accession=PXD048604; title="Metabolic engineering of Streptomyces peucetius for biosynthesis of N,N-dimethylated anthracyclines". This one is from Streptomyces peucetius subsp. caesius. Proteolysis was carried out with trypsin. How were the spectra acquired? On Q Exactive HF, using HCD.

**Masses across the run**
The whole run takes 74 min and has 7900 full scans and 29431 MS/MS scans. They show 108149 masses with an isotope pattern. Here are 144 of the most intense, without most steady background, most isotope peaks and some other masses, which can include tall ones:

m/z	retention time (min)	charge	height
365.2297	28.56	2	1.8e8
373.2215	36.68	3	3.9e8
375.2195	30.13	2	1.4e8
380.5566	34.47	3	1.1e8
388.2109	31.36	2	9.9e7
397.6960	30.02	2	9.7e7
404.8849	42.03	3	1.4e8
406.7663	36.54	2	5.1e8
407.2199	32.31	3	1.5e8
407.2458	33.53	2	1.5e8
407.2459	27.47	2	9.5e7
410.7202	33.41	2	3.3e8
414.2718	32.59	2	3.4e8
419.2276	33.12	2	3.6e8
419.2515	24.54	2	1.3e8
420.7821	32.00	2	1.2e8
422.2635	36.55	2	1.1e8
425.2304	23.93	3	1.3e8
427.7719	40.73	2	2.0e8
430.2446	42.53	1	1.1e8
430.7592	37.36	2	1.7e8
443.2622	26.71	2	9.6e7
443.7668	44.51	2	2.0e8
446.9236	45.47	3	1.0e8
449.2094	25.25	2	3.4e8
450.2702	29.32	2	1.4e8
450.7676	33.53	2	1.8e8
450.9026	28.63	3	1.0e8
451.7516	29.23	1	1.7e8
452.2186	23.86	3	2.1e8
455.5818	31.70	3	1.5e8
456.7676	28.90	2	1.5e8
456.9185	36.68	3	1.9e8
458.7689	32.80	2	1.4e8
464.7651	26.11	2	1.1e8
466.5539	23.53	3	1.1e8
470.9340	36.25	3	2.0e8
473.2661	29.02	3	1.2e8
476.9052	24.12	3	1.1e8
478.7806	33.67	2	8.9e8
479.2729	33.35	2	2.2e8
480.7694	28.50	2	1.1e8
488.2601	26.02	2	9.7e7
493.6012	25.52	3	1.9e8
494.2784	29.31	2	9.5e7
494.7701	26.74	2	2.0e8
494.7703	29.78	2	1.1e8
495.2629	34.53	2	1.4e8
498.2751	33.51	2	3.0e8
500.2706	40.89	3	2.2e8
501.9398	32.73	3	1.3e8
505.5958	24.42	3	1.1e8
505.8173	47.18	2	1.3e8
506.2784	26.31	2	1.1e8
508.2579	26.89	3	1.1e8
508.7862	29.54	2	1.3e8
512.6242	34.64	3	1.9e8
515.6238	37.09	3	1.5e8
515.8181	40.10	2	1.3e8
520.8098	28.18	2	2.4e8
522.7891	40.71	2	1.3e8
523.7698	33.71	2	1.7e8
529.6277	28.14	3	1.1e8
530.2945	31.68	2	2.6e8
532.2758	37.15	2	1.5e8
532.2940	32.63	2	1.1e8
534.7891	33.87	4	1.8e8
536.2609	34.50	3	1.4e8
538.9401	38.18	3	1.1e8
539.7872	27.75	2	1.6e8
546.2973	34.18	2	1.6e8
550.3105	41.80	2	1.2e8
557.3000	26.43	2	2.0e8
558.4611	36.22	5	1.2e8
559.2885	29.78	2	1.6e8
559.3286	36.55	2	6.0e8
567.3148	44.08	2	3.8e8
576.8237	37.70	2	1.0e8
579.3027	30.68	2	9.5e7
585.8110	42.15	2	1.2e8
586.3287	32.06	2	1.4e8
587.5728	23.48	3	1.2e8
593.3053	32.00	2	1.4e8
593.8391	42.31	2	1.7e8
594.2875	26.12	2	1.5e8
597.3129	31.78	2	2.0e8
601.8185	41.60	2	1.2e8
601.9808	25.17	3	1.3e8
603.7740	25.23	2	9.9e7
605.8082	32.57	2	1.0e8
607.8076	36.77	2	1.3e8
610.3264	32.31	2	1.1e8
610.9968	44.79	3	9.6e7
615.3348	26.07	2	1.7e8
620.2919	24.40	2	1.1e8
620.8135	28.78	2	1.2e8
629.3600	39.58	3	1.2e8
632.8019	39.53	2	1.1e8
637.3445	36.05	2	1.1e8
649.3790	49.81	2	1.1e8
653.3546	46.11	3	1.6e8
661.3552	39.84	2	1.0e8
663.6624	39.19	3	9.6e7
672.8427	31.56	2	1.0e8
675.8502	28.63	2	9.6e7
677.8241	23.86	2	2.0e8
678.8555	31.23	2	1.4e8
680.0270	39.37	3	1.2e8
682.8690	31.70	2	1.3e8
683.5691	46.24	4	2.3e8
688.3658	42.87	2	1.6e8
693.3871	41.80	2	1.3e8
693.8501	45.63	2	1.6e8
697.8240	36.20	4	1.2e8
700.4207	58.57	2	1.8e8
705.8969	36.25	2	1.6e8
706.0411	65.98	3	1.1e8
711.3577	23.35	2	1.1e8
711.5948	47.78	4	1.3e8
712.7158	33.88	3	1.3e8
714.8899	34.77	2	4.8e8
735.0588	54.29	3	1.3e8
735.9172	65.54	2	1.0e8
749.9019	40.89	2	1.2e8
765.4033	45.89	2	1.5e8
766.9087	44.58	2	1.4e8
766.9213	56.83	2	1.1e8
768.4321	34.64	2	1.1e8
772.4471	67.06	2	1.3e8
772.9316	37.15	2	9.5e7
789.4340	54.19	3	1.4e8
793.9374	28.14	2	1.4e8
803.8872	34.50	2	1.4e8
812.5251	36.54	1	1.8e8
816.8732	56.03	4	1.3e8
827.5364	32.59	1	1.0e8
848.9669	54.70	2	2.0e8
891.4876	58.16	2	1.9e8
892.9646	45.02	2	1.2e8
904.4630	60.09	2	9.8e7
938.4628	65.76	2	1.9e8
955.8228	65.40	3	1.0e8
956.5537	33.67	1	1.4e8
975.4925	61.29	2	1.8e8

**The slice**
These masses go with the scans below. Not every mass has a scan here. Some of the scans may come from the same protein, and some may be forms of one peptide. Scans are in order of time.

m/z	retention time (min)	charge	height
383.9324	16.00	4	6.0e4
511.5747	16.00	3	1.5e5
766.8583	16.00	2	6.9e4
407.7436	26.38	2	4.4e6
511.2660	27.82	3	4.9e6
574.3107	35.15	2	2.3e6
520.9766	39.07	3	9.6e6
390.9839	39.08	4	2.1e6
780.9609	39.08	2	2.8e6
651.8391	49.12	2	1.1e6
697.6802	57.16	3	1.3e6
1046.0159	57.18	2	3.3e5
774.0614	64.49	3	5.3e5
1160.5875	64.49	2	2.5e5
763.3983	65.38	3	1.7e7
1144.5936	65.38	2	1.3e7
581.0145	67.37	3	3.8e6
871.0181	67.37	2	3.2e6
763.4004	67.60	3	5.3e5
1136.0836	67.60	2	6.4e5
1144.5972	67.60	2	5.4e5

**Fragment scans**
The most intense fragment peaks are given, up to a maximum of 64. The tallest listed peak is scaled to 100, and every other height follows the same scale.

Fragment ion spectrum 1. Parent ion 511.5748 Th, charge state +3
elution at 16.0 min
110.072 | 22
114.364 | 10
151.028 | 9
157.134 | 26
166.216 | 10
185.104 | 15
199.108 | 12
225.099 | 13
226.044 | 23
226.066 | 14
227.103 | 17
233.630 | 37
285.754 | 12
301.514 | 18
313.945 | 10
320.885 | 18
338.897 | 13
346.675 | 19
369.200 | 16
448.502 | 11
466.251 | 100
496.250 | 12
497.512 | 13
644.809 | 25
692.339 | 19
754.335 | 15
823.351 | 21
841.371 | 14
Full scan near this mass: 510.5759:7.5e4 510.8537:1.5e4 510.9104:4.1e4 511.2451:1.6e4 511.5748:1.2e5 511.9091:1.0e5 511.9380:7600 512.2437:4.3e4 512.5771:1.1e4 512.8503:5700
Hits:
1. AISHSEESPEPHGR (confidence 0.90)
Ions assigned: 369.200 is y3 | 185.104 is y3^2+ | 466.251 is y4 | 233.630 is y4^2+ | 692.339 is y6 | 346.675 is y6^2+ | 496.250 is b5 | 754.335 is b7 | 841.371 is b8 | 823.351 is b8-H2O | 157.134 is a2 | 199.108 is int PE-CO | 225.099 is int SH | 227.103 is int PE | 110.072 is imm. H

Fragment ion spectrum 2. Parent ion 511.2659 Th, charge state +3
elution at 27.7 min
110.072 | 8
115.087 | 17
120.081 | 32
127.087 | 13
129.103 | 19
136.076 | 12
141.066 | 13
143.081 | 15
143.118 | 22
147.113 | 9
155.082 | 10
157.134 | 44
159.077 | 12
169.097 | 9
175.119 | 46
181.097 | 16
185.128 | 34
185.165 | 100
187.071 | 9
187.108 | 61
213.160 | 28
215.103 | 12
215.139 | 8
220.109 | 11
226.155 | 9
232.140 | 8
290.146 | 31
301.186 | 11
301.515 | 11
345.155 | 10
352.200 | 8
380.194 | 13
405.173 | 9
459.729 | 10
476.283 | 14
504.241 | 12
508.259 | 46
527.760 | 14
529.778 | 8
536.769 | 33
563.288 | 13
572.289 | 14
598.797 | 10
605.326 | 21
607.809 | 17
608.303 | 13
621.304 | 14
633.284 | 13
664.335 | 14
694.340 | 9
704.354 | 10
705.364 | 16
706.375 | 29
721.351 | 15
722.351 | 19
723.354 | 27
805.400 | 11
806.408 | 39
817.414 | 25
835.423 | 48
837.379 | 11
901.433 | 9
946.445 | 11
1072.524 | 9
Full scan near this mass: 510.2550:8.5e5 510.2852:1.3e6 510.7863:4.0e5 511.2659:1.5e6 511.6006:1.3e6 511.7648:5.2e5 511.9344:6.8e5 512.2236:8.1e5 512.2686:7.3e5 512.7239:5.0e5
Hits: unidentified

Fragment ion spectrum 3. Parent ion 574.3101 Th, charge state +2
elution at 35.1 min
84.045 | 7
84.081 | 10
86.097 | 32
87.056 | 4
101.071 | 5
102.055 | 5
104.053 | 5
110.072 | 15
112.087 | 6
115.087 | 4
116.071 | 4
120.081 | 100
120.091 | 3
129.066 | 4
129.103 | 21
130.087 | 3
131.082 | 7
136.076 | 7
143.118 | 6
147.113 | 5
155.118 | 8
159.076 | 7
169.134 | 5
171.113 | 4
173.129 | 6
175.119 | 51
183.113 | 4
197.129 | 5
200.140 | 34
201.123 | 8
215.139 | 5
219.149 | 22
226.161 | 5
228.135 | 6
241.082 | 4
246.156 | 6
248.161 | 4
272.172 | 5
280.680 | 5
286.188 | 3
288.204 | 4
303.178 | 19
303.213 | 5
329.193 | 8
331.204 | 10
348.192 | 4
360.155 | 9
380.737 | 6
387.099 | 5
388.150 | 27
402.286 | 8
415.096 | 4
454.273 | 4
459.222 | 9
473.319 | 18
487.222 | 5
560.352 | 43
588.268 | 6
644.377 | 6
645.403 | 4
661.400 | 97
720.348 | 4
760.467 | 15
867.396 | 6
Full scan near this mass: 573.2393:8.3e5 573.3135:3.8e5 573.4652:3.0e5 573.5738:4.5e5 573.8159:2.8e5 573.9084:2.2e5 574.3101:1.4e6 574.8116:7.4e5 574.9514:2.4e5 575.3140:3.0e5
Hits:
1. [Gln->pyro-Glu]-QEFVTSAVKR (confidence 0.99)
Ions assigned: 175.119 is y1 | 303.213 is y2 | 402.286 is y3 | 473.319 is y4 | 560.352 is y5 | 280.680 is y5^2+ | 661.400 is y6 | 331.204 is y6^2+ | 760.467 is y7 | 380.737 is y7^2+ | 454.273 is y8^2+ | 241.082 is b2 | 388.150 is b3 | 487.222 is b4 | 588.268 is b5 | 286.188 is y2-NH3 | 644.377 is y6-NH3 | 84.045 is a1 | 360.155 is a3 | 459.222 is a4 | 131.082 is int SA-CO | 143.118 is int AV-CO | 159.076 is int SA | 171.113 is int AV | 173.129 is int VT-CO | 183.113 is int VT-H2O | 201.123 is int VT | 348.192 is int FVT | 84.081 is imm. K-NH3 | 101.071 is imm. Q | 102.055 is imm. E | 112.087 is imm. R-NH3 | 120.081 is imm. F

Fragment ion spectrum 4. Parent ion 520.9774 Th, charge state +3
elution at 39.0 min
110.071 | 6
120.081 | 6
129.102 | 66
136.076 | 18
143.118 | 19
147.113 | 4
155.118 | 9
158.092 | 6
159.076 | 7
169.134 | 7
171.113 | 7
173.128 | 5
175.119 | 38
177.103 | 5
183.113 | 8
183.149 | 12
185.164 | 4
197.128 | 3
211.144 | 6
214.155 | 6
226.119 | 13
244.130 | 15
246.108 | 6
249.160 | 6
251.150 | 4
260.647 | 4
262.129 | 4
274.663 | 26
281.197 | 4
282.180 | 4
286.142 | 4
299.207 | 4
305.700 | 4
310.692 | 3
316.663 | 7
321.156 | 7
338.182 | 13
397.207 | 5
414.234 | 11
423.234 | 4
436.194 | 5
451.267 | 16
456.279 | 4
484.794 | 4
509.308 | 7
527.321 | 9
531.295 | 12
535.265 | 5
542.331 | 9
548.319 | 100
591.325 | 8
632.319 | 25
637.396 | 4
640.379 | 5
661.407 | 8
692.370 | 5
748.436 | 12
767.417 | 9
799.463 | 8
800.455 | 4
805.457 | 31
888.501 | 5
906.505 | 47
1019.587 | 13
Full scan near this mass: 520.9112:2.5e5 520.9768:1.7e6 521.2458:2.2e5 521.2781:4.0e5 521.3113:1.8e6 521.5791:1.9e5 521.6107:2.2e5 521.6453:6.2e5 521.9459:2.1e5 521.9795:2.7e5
Hits:
1. KAVDKITGSLPLYR (confidence 0.99)
Ions assigned: 175.119 is y1 | 338.182 is y2 | 451.267 is y3 | 548.319 is y4 | 274.663 is y4^2+ | 661.407 is y5 | 748.436 is y6 | 805.457 is y7 | 906.505 is y8 | 1019.587 is y9 | 299.207 is b3 | 414.234 is b4 | 542.331 is b5 | 158.092 is y1-NH3 | 321.156 is y2-NH3 | 531.295 is y4-NH3 | 888.501 is y8-H2O | 183.113 is b2-NH3 | 281.197 is b3-H2O | 282.180 is b3-NH3 | 397.207 is b4-NH3 | 143.118 is int AV-CO | 159.076 is int TG | 171.113 is int AV | 183.149 is int LP-CO | 211.144 is int LP | 244.130 is int DK | 246.108 is int TGS | 286.142 is int AVD | 456.279 is int VDKI | 136.076 is imm. Y

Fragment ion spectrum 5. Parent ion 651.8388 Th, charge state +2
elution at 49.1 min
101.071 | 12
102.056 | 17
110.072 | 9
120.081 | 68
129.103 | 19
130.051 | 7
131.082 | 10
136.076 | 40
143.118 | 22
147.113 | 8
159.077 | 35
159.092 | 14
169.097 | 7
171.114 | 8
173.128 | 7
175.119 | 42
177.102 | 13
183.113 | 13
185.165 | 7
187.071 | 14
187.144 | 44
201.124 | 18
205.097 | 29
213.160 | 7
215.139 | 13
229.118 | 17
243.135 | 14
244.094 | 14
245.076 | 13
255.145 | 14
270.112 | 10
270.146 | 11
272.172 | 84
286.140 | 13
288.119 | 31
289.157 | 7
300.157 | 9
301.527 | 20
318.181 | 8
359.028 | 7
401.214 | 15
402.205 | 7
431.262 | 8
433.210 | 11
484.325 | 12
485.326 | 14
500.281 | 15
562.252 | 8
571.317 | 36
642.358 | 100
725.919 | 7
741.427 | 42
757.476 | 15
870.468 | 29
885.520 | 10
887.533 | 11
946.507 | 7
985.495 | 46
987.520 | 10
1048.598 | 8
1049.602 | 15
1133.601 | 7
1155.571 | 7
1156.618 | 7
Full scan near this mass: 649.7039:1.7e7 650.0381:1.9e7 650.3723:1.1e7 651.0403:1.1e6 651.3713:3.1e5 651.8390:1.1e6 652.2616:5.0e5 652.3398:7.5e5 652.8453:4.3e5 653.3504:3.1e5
Hits:
1. FGLDEVAAVEPR (confidence 0.99)
Ions assigned: 175.119 is y1 | 272.172 is y2 | 401.214 is y3 | 500.281 is y4 | 571.317 is y5 | 642.358 is y6 | 741.427 is y7 | 870.468 is y8 | 985.495 is y9 | 205.097 is b2 | 318.181 is b3 | 433.210 is b4 | 562.252 is b5 | 255.145 is y2-NH3 | 177.102 is a2 | 143.118 is int GL-CO | 171.114 is int GL | 201.124 is int LD-CO | 229.118 is int LD | 245.076 is int DE | 286.140 is int GLD | 300.157 is int EVA | 102.056 is imm. E | 120.081 is imm. F

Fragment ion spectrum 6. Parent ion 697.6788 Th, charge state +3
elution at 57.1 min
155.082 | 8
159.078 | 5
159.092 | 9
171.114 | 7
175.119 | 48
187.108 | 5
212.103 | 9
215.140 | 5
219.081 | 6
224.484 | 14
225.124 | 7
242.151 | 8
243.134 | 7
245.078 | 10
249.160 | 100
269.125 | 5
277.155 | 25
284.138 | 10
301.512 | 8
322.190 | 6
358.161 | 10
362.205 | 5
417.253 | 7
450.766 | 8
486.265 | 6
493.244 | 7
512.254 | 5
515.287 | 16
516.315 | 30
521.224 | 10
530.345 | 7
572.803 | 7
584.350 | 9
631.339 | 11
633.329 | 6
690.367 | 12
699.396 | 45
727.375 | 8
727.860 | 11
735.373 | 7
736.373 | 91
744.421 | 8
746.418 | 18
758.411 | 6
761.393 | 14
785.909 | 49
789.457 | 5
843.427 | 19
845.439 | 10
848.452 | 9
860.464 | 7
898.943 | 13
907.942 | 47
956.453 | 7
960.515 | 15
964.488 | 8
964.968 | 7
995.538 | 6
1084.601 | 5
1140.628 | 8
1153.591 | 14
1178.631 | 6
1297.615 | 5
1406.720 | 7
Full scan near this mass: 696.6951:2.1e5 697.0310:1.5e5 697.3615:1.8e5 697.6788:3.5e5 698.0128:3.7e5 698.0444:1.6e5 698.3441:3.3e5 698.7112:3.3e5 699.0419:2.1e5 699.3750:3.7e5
Hits:
1. YLEDVPTEDEIRDVLER (confidence 0.99)
Ions assigned: 175.119 is y1 | 516.315 is y4 | 631.339 is y5 | 450.766 is y7^2+ | 515.287 is y8^2+ | 572.803 is y9^2+ | 736.373 is y12^2+ | 785.909 is y13^2+ | 843.427 is y14^2+ | 907.942 is y15^2+ | 964.488 is y16^2+ | 277.155 is b2 | 521.224 is b4 | 727.375 is y12-H2O^2+ | 727.860 is y12-NH3^2+ | 898.943 is y15-H2O^2+ | 249.160 is a2 | 215.140 is int LE-CO | 225.124 is int LE-H2O | 243.134 is int LE | 245.078 is int ED | 358.161 is int LED
Probably co-isolated: IQGTFLELMQSK (2+), giving 242.151 is b2 | 362.205 is y3 | 493.244 is y4 | 735.373 is y6 | 848.452 is y7 | 1153.591 is y10

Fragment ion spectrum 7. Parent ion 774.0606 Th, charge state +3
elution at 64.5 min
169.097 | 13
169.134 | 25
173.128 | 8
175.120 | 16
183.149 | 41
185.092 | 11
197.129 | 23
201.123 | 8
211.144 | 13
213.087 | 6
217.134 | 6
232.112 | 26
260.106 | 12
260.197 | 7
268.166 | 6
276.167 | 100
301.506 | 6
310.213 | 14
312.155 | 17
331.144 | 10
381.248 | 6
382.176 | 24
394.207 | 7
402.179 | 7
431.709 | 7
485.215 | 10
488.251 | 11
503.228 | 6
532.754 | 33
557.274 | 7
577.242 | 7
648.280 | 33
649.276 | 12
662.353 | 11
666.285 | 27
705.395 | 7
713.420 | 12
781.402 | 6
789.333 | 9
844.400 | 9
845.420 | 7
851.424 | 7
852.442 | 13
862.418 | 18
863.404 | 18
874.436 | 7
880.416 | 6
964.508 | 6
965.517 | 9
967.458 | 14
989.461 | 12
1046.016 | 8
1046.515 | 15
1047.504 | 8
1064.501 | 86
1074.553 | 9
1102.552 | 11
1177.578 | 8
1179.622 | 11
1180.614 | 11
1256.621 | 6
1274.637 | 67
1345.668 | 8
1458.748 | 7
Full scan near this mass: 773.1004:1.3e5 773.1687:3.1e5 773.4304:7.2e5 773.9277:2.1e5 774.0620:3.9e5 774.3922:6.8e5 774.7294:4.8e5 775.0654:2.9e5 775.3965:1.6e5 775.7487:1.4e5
Hits:
1. C[Carbamidomethyl]VAATYPVLAPLPSW[Dioxidation]GLTDTR (confidence 0.90)
Ions assigned: 175.120 is y1 | 276.167 is y2 | 662.353 is y6 | 880.416 is y7 | 967.458 is y8 | 1064.501 is y9 | 532.754 is y9^2+ | 1177.578 is y10 | 1274.637 is y11 | 1345.668 is y12 | 1458.748 is y13 | 260.106 is b2 | 331.144 is b3 | 402.179 is b4 | 503.228 is b5 | 666.285 is b6 | 862.418 is b8 | 1046.515 is b10 | 863.404 is y7-NH3 | 431.709 is y7-H2O^2+ | 1256.621 is y11-H2O | 485.215 is b5-H2O | 648.280 is b6-H2O | 844.400 is b8-H2O | 232.112 is a2 | 169.097 is int AP | 169.134 is int PV-CO | 183.149 is int PL-CO | 185.092 is int PS | 197.129 is int PV | 211.144 is int PL | 310.213 is int PVL | 381.248 is int PVLA

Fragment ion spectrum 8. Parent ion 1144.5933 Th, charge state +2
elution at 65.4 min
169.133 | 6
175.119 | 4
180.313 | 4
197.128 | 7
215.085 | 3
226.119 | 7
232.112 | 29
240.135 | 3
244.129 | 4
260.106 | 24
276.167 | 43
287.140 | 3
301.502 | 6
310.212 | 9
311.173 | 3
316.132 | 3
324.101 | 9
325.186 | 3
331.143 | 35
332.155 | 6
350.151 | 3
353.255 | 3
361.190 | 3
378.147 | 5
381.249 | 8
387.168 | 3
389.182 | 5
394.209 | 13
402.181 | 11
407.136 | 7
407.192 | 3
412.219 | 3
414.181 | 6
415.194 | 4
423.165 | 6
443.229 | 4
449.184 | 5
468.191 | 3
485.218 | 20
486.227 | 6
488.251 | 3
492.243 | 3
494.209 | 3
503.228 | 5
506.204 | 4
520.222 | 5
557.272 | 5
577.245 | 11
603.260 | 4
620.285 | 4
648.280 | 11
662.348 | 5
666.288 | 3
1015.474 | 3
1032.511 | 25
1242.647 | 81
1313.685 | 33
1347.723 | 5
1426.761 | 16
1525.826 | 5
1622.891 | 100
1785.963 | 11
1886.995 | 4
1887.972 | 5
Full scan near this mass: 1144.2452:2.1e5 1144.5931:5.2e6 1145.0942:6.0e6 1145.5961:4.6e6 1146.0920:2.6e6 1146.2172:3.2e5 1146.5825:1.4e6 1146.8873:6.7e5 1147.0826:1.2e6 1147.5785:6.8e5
Relative to scan 7, the neutral mass is about 31.99 Da lighter. Shared peaks include that scan's b2, b3, b4, b5, b6, y1, y2 and y6. Shifted by that mass: scan 7's y9 to 1032.511, y11 to 1242.647, y12 to 1313.685, y13 to 1426.761.
Hits:
1. C[Carbamidomethyl]VAATYPVLAPLPSWGLTDTR (confidence 0.99)
Ions assigned: 175.119 is y1 | 276.167 is y2 | 492.243 is y4 | 662.348 is y6 | 1032.511 is y9 | 1242.647 is y11 | 1313.685 is y12 | 1426.761 is y13 | 1525.826 is y14 | 1622.891 is y15 | 1785.963 is y16 | 1886.995 is y17 | 260.106 is b2 | 331.143 is b3 | 402.181 is b4 | 503.228 is b5 | 666.288 is b6 | 485.218 is b5-H2O | 648.280 is b6-H2O | 232.112 is a2 | 169.133 is int PV-CO | 197.128 is int PV | 226.119 is int AAT-H2O | 244.129 is int AAT | 310.212 is int PVL | 381.249 is int PVLA | 407.192 is int AATY

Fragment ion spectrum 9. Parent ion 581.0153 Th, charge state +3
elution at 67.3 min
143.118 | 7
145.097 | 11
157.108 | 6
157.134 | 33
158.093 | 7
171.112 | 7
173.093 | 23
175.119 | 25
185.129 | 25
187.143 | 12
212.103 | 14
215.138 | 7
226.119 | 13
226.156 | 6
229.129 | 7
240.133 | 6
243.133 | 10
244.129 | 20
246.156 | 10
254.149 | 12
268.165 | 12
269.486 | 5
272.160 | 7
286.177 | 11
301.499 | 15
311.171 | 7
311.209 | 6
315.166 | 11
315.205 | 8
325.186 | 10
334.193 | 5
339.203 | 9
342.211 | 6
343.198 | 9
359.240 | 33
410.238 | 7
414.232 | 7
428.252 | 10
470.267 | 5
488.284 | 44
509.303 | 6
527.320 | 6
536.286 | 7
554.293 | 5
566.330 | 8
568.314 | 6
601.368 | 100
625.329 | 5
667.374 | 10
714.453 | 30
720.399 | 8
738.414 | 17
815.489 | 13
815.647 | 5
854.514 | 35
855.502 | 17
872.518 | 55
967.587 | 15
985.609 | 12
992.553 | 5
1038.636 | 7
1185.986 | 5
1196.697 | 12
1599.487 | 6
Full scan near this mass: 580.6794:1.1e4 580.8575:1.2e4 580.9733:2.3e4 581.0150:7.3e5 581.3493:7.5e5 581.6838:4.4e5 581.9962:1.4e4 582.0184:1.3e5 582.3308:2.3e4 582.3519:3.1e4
Hits:
1. LATAAVGTALGTIIELAR (confidence 0.99)
Ions assigned: 175.119 is y1 | 246.156 is y2 | 359.240 is y3 | 488.284 is y4 | 601.368 is y5 | 714.453 is y6 | 872.518 is y8 | 985.609 is y9 | 185.129 is b2 | 286.177 is b3 | 428.252 is b5 | 527.320 is b6 | 157.108 is y1-H2O | 158.093 is y1-NH3 | 229.129 is y2-NH3 | 342.211 is y3-NH3 | 470.267 is y4-H2O | 854.514 is y8-H2O | 855.502 is y8-NH3 | 967.587 is y9-H2O | 1038.636 is y10-H2O | 1196.697 is y12-H2O | 268.165 is b3-H2O | 339.203 is b4-H2O | 410.238 is b5-H2O | 509.303 is b6-H2O | 566.330 is b7-H2O | 667.374 is b8-H2O | 738.414 is b9-H2O | 157.134 is a2 | 143.118 is int AV-CO | 145.097 is int AT-CO | 171.112 is int AV | 173.093 is int AT | 187.143 is int TI-CO | 215.138 is int TI | 226.119 is int ATA-H2O | 243.133 is int IE | 244.129 is int ATA | 254.149 is int LGT-H2O | 272.160 is int LGT | 315.166 is int ATAA | 343.198 is int TAAV

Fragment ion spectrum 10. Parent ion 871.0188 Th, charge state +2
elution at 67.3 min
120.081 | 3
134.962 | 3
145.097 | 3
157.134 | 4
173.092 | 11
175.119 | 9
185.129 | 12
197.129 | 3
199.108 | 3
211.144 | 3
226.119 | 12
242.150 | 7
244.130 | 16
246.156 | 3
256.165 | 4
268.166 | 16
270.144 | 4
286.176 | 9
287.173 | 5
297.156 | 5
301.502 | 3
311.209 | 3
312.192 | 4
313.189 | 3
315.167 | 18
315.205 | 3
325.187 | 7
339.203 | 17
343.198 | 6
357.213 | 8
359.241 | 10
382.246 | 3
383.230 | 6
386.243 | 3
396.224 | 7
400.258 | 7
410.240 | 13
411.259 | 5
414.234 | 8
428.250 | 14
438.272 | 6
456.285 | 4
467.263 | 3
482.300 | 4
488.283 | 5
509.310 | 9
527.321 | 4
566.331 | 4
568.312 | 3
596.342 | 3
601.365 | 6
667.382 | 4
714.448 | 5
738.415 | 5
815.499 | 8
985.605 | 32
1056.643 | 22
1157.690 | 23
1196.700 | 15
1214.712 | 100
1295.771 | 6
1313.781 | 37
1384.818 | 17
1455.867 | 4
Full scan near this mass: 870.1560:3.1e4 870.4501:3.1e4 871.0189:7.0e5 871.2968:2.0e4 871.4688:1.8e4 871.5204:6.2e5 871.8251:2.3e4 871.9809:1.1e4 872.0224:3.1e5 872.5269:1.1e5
The same neutral mass as scan 9, in a different charge state and at about the same time. Shared peaks include that scan's b6, y1, y2, y3, y4, y5, y6 and y9.
Hits:
1. LATAAVGTALGTIIELAR (confidence 0.99)
Ions assigned: 175.119 is y1 | 246.156 is y2 | 359.241 is y3 | 488.283 is y4 | 601.365 is y5 | 714.448 is y6 | 815.499 is y7 | 985.605 is y9 | 1056.643 is y10 | 1157.690 is y11 | 1214.712 is y12 | 1313.781 is y13 | 1384.818 is y14 | 1455.867 is y15 | 185.129 is b2 | 286.176 is b3 | 357.213 is b4 | 428.250 is b5 | 527.321 is b6 | 1196.700 is y12-H2O | 1295.771 is y13-H2O | 268.166 is b3-H2O | 339.203 is b4-H2O | 410.240 is b5-H2O | 509.310 is b6-H2O | 566.331 is b7-H2O | 667.382 is b8-H2O | 738.415 is b9-H2O | 157.134 is a2 | 400.258 is a5 | 145.097 is int AT-CO | 173.092 is int AT | 226.119 is int ATA-H2O | 242.150 is int AAV | 244.130 is int ATA | 315.167 is int ATAA | 343.198 is int TAAV

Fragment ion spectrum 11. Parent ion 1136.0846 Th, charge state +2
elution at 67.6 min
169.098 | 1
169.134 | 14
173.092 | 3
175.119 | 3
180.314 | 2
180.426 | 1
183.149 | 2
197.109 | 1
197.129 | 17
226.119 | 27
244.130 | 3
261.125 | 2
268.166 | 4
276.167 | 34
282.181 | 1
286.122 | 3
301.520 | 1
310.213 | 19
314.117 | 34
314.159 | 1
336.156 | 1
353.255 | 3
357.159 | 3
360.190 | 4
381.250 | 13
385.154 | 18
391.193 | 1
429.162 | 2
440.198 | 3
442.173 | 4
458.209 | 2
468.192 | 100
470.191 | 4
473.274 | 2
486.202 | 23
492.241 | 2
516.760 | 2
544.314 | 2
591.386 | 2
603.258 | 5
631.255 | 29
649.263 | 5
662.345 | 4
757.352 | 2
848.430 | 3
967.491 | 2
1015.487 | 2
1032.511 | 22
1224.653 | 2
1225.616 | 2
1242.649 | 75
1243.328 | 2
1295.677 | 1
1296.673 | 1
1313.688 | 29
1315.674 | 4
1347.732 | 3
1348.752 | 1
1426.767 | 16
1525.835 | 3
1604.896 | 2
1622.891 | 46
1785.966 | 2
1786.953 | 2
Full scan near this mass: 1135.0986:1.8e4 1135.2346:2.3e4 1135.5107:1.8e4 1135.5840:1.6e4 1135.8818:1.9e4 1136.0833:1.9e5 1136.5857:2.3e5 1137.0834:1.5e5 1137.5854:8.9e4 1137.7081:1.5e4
Relative to scan 8, the neutral mass is about 17.02 Da lighter. Shared peaks include scan 8's y6, y9, y11, y12, y13, y14, y15 and y16. Shifted by that mass: that scan's b3 to 314.117, b4 to 385.154, b5 to 486.202, b6 to 649.263.
Hits:
1. C[Pyro-carbamidomethyl]VAATYPVLAPLPSWGLTDTR (confidence 0.70)
2. other (confidence 0.30)
Ions assigned: 175.119 is y1 | 276.167 is y2 | 391.193 is y3 | 492.241 is y4 | 662.345 is y6 | 848.430 is y7 | 1032.511 is y9 | 1242.649 is y11 | 1313.688 is y12 | 1426.767 is y13 | 1525.835 is y14 | 1622.891 is y15 | 1785.966 is y16 | 314.117 is b3 | 385.154 is b4 | 486.202 is b5 | 649.263 is b6 | 1015.487 is y9-NH3 | 1225.616 is y11-NH3 | 1295.677 is y12-H2O | 1296.673 is y12-NH3 | 1604.896 is y15-H2O | 468.192 is b5-H2O | 631.255 is b6-H2O | 286.122 is a3 | 357.159 is a4 | 458.209 is a5 | 169.098 is int AP | 169.134 is int PV-CO | 173.092 is int AT | 197.129 is int PV | 226.119 is int AAT-H2O | 244.130 is int AAT | 261.125 is int YP | 282.181 is int LAP | 310.213 is int PVL | 336.156 is int ATY | 360.190 is int YPV | 381.250 is int PVLA | 473.274 is int YPVL | 591.386 is int PVLAPL

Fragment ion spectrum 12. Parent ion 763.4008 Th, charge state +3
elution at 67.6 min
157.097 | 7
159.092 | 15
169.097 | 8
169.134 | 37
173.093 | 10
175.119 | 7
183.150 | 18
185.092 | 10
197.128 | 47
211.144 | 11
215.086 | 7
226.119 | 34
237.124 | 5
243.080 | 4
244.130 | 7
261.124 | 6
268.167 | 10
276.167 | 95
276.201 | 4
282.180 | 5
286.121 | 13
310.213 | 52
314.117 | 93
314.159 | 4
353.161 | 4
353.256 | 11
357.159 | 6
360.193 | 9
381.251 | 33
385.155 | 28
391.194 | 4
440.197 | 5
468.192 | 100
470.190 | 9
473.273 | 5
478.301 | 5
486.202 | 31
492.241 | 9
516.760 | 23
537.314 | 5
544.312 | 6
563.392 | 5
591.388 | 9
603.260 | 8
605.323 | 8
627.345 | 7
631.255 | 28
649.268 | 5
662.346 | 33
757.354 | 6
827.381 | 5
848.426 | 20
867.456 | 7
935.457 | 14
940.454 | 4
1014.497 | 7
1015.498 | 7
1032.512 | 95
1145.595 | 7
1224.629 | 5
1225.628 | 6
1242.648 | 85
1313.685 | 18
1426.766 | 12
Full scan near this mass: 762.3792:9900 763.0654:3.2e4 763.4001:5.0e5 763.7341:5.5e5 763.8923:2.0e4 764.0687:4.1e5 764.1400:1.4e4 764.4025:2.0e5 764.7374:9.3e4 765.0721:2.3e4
Same neutral mass as scan 8, in a different charge state, but 2 min later. Shared peaks include that scan's y1, y2, y4, y6, y9, y11, y12 and y13.
Hits:
1. C[Carbamidomethyl]VAATYPVLAPLPSWGLTDTR (confidence 0.99)
Ions assigned: 175.119 is y1 | 276.167 is y2 | 391.194 is y3 | 492.241 is y4 | 605.323 is y5 | 662.346 is y6 | 848.426 is y7 | 935.457 is y8 | 1032.512 is y9 | 516.760 is y9^2+ | 1145.595 is y10 | 1242.648 is y11 | 1313.685 is y12 | 1426.766 is y13 | 1014.497 is y9-H2O | 1224.629 is y11-H2O | 1225.628 is y11-NH3 | 226.119 is int AAT-H2O | 244.130 is int AAT | 282.180 is int LAP | 310.213 is int PVL | 360.193 is int YPV | 381.251 is int PVLA | 473.273 is int YPVL | 478.301 is int PVLAP | 591.388 is int PVLAPL | 159.092 is imm. W | 1015.498 is y9-H2O 13C

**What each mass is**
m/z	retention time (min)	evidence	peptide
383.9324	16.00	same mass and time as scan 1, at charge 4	AISHSEESPEPHGR
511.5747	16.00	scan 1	AISHSEESPEPHGR
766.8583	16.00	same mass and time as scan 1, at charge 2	AISHSEESPEPHGR
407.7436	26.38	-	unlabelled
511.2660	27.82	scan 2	unlabelled
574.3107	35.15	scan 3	[Gln->pyro-Glu]-QEFVTSAVKR
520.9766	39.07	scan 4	KAVDKITGSLPLYR
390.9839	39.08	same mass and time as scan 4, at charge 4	KAVDKITGSLPLYR
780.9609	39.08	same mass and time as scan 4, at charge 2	KAVDKITGSLPLYR
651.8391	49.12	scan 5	FGLDEVAAVEPR
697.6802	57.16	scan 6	YLEDVPTEDEIRDVLER
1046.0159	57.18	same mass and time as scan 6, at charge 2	YLEDVPTEDEIRDVLER
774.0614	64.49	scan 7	C[Carbamidomethyl]VAATYPVLAPLPSW[Dioxidation]GLTDTR
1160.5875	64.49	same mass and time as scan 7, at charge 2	C[Carbamidomethyl]VAATYPVLAPLPSW[Dioxidation]GLTDTR
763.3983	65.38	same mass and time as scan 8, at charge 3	C[Carbamidomethyl]VAATYPVLAPLPSWGLTDTR
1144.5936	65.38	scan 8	C[Carbamidomethyl]VAATYPVLAPLPSWGLTDTR
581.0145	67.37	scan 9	LATAAVGTALGTIIELAR
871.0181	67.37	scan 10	LATAAVGTALGTIIELAR
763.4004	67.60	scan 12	C[Carbamidomethyl]VAATYPVLAPLPSWGLTDTR
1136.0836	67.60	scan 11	C[Pyro-carbamidomethyl]VAATYPVLAPLPSWGLTDTR (uncertain)
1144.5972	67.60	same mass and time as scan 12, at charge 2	C[Carbamidomethyl]VAATYPVLAPLPSWGLTDTR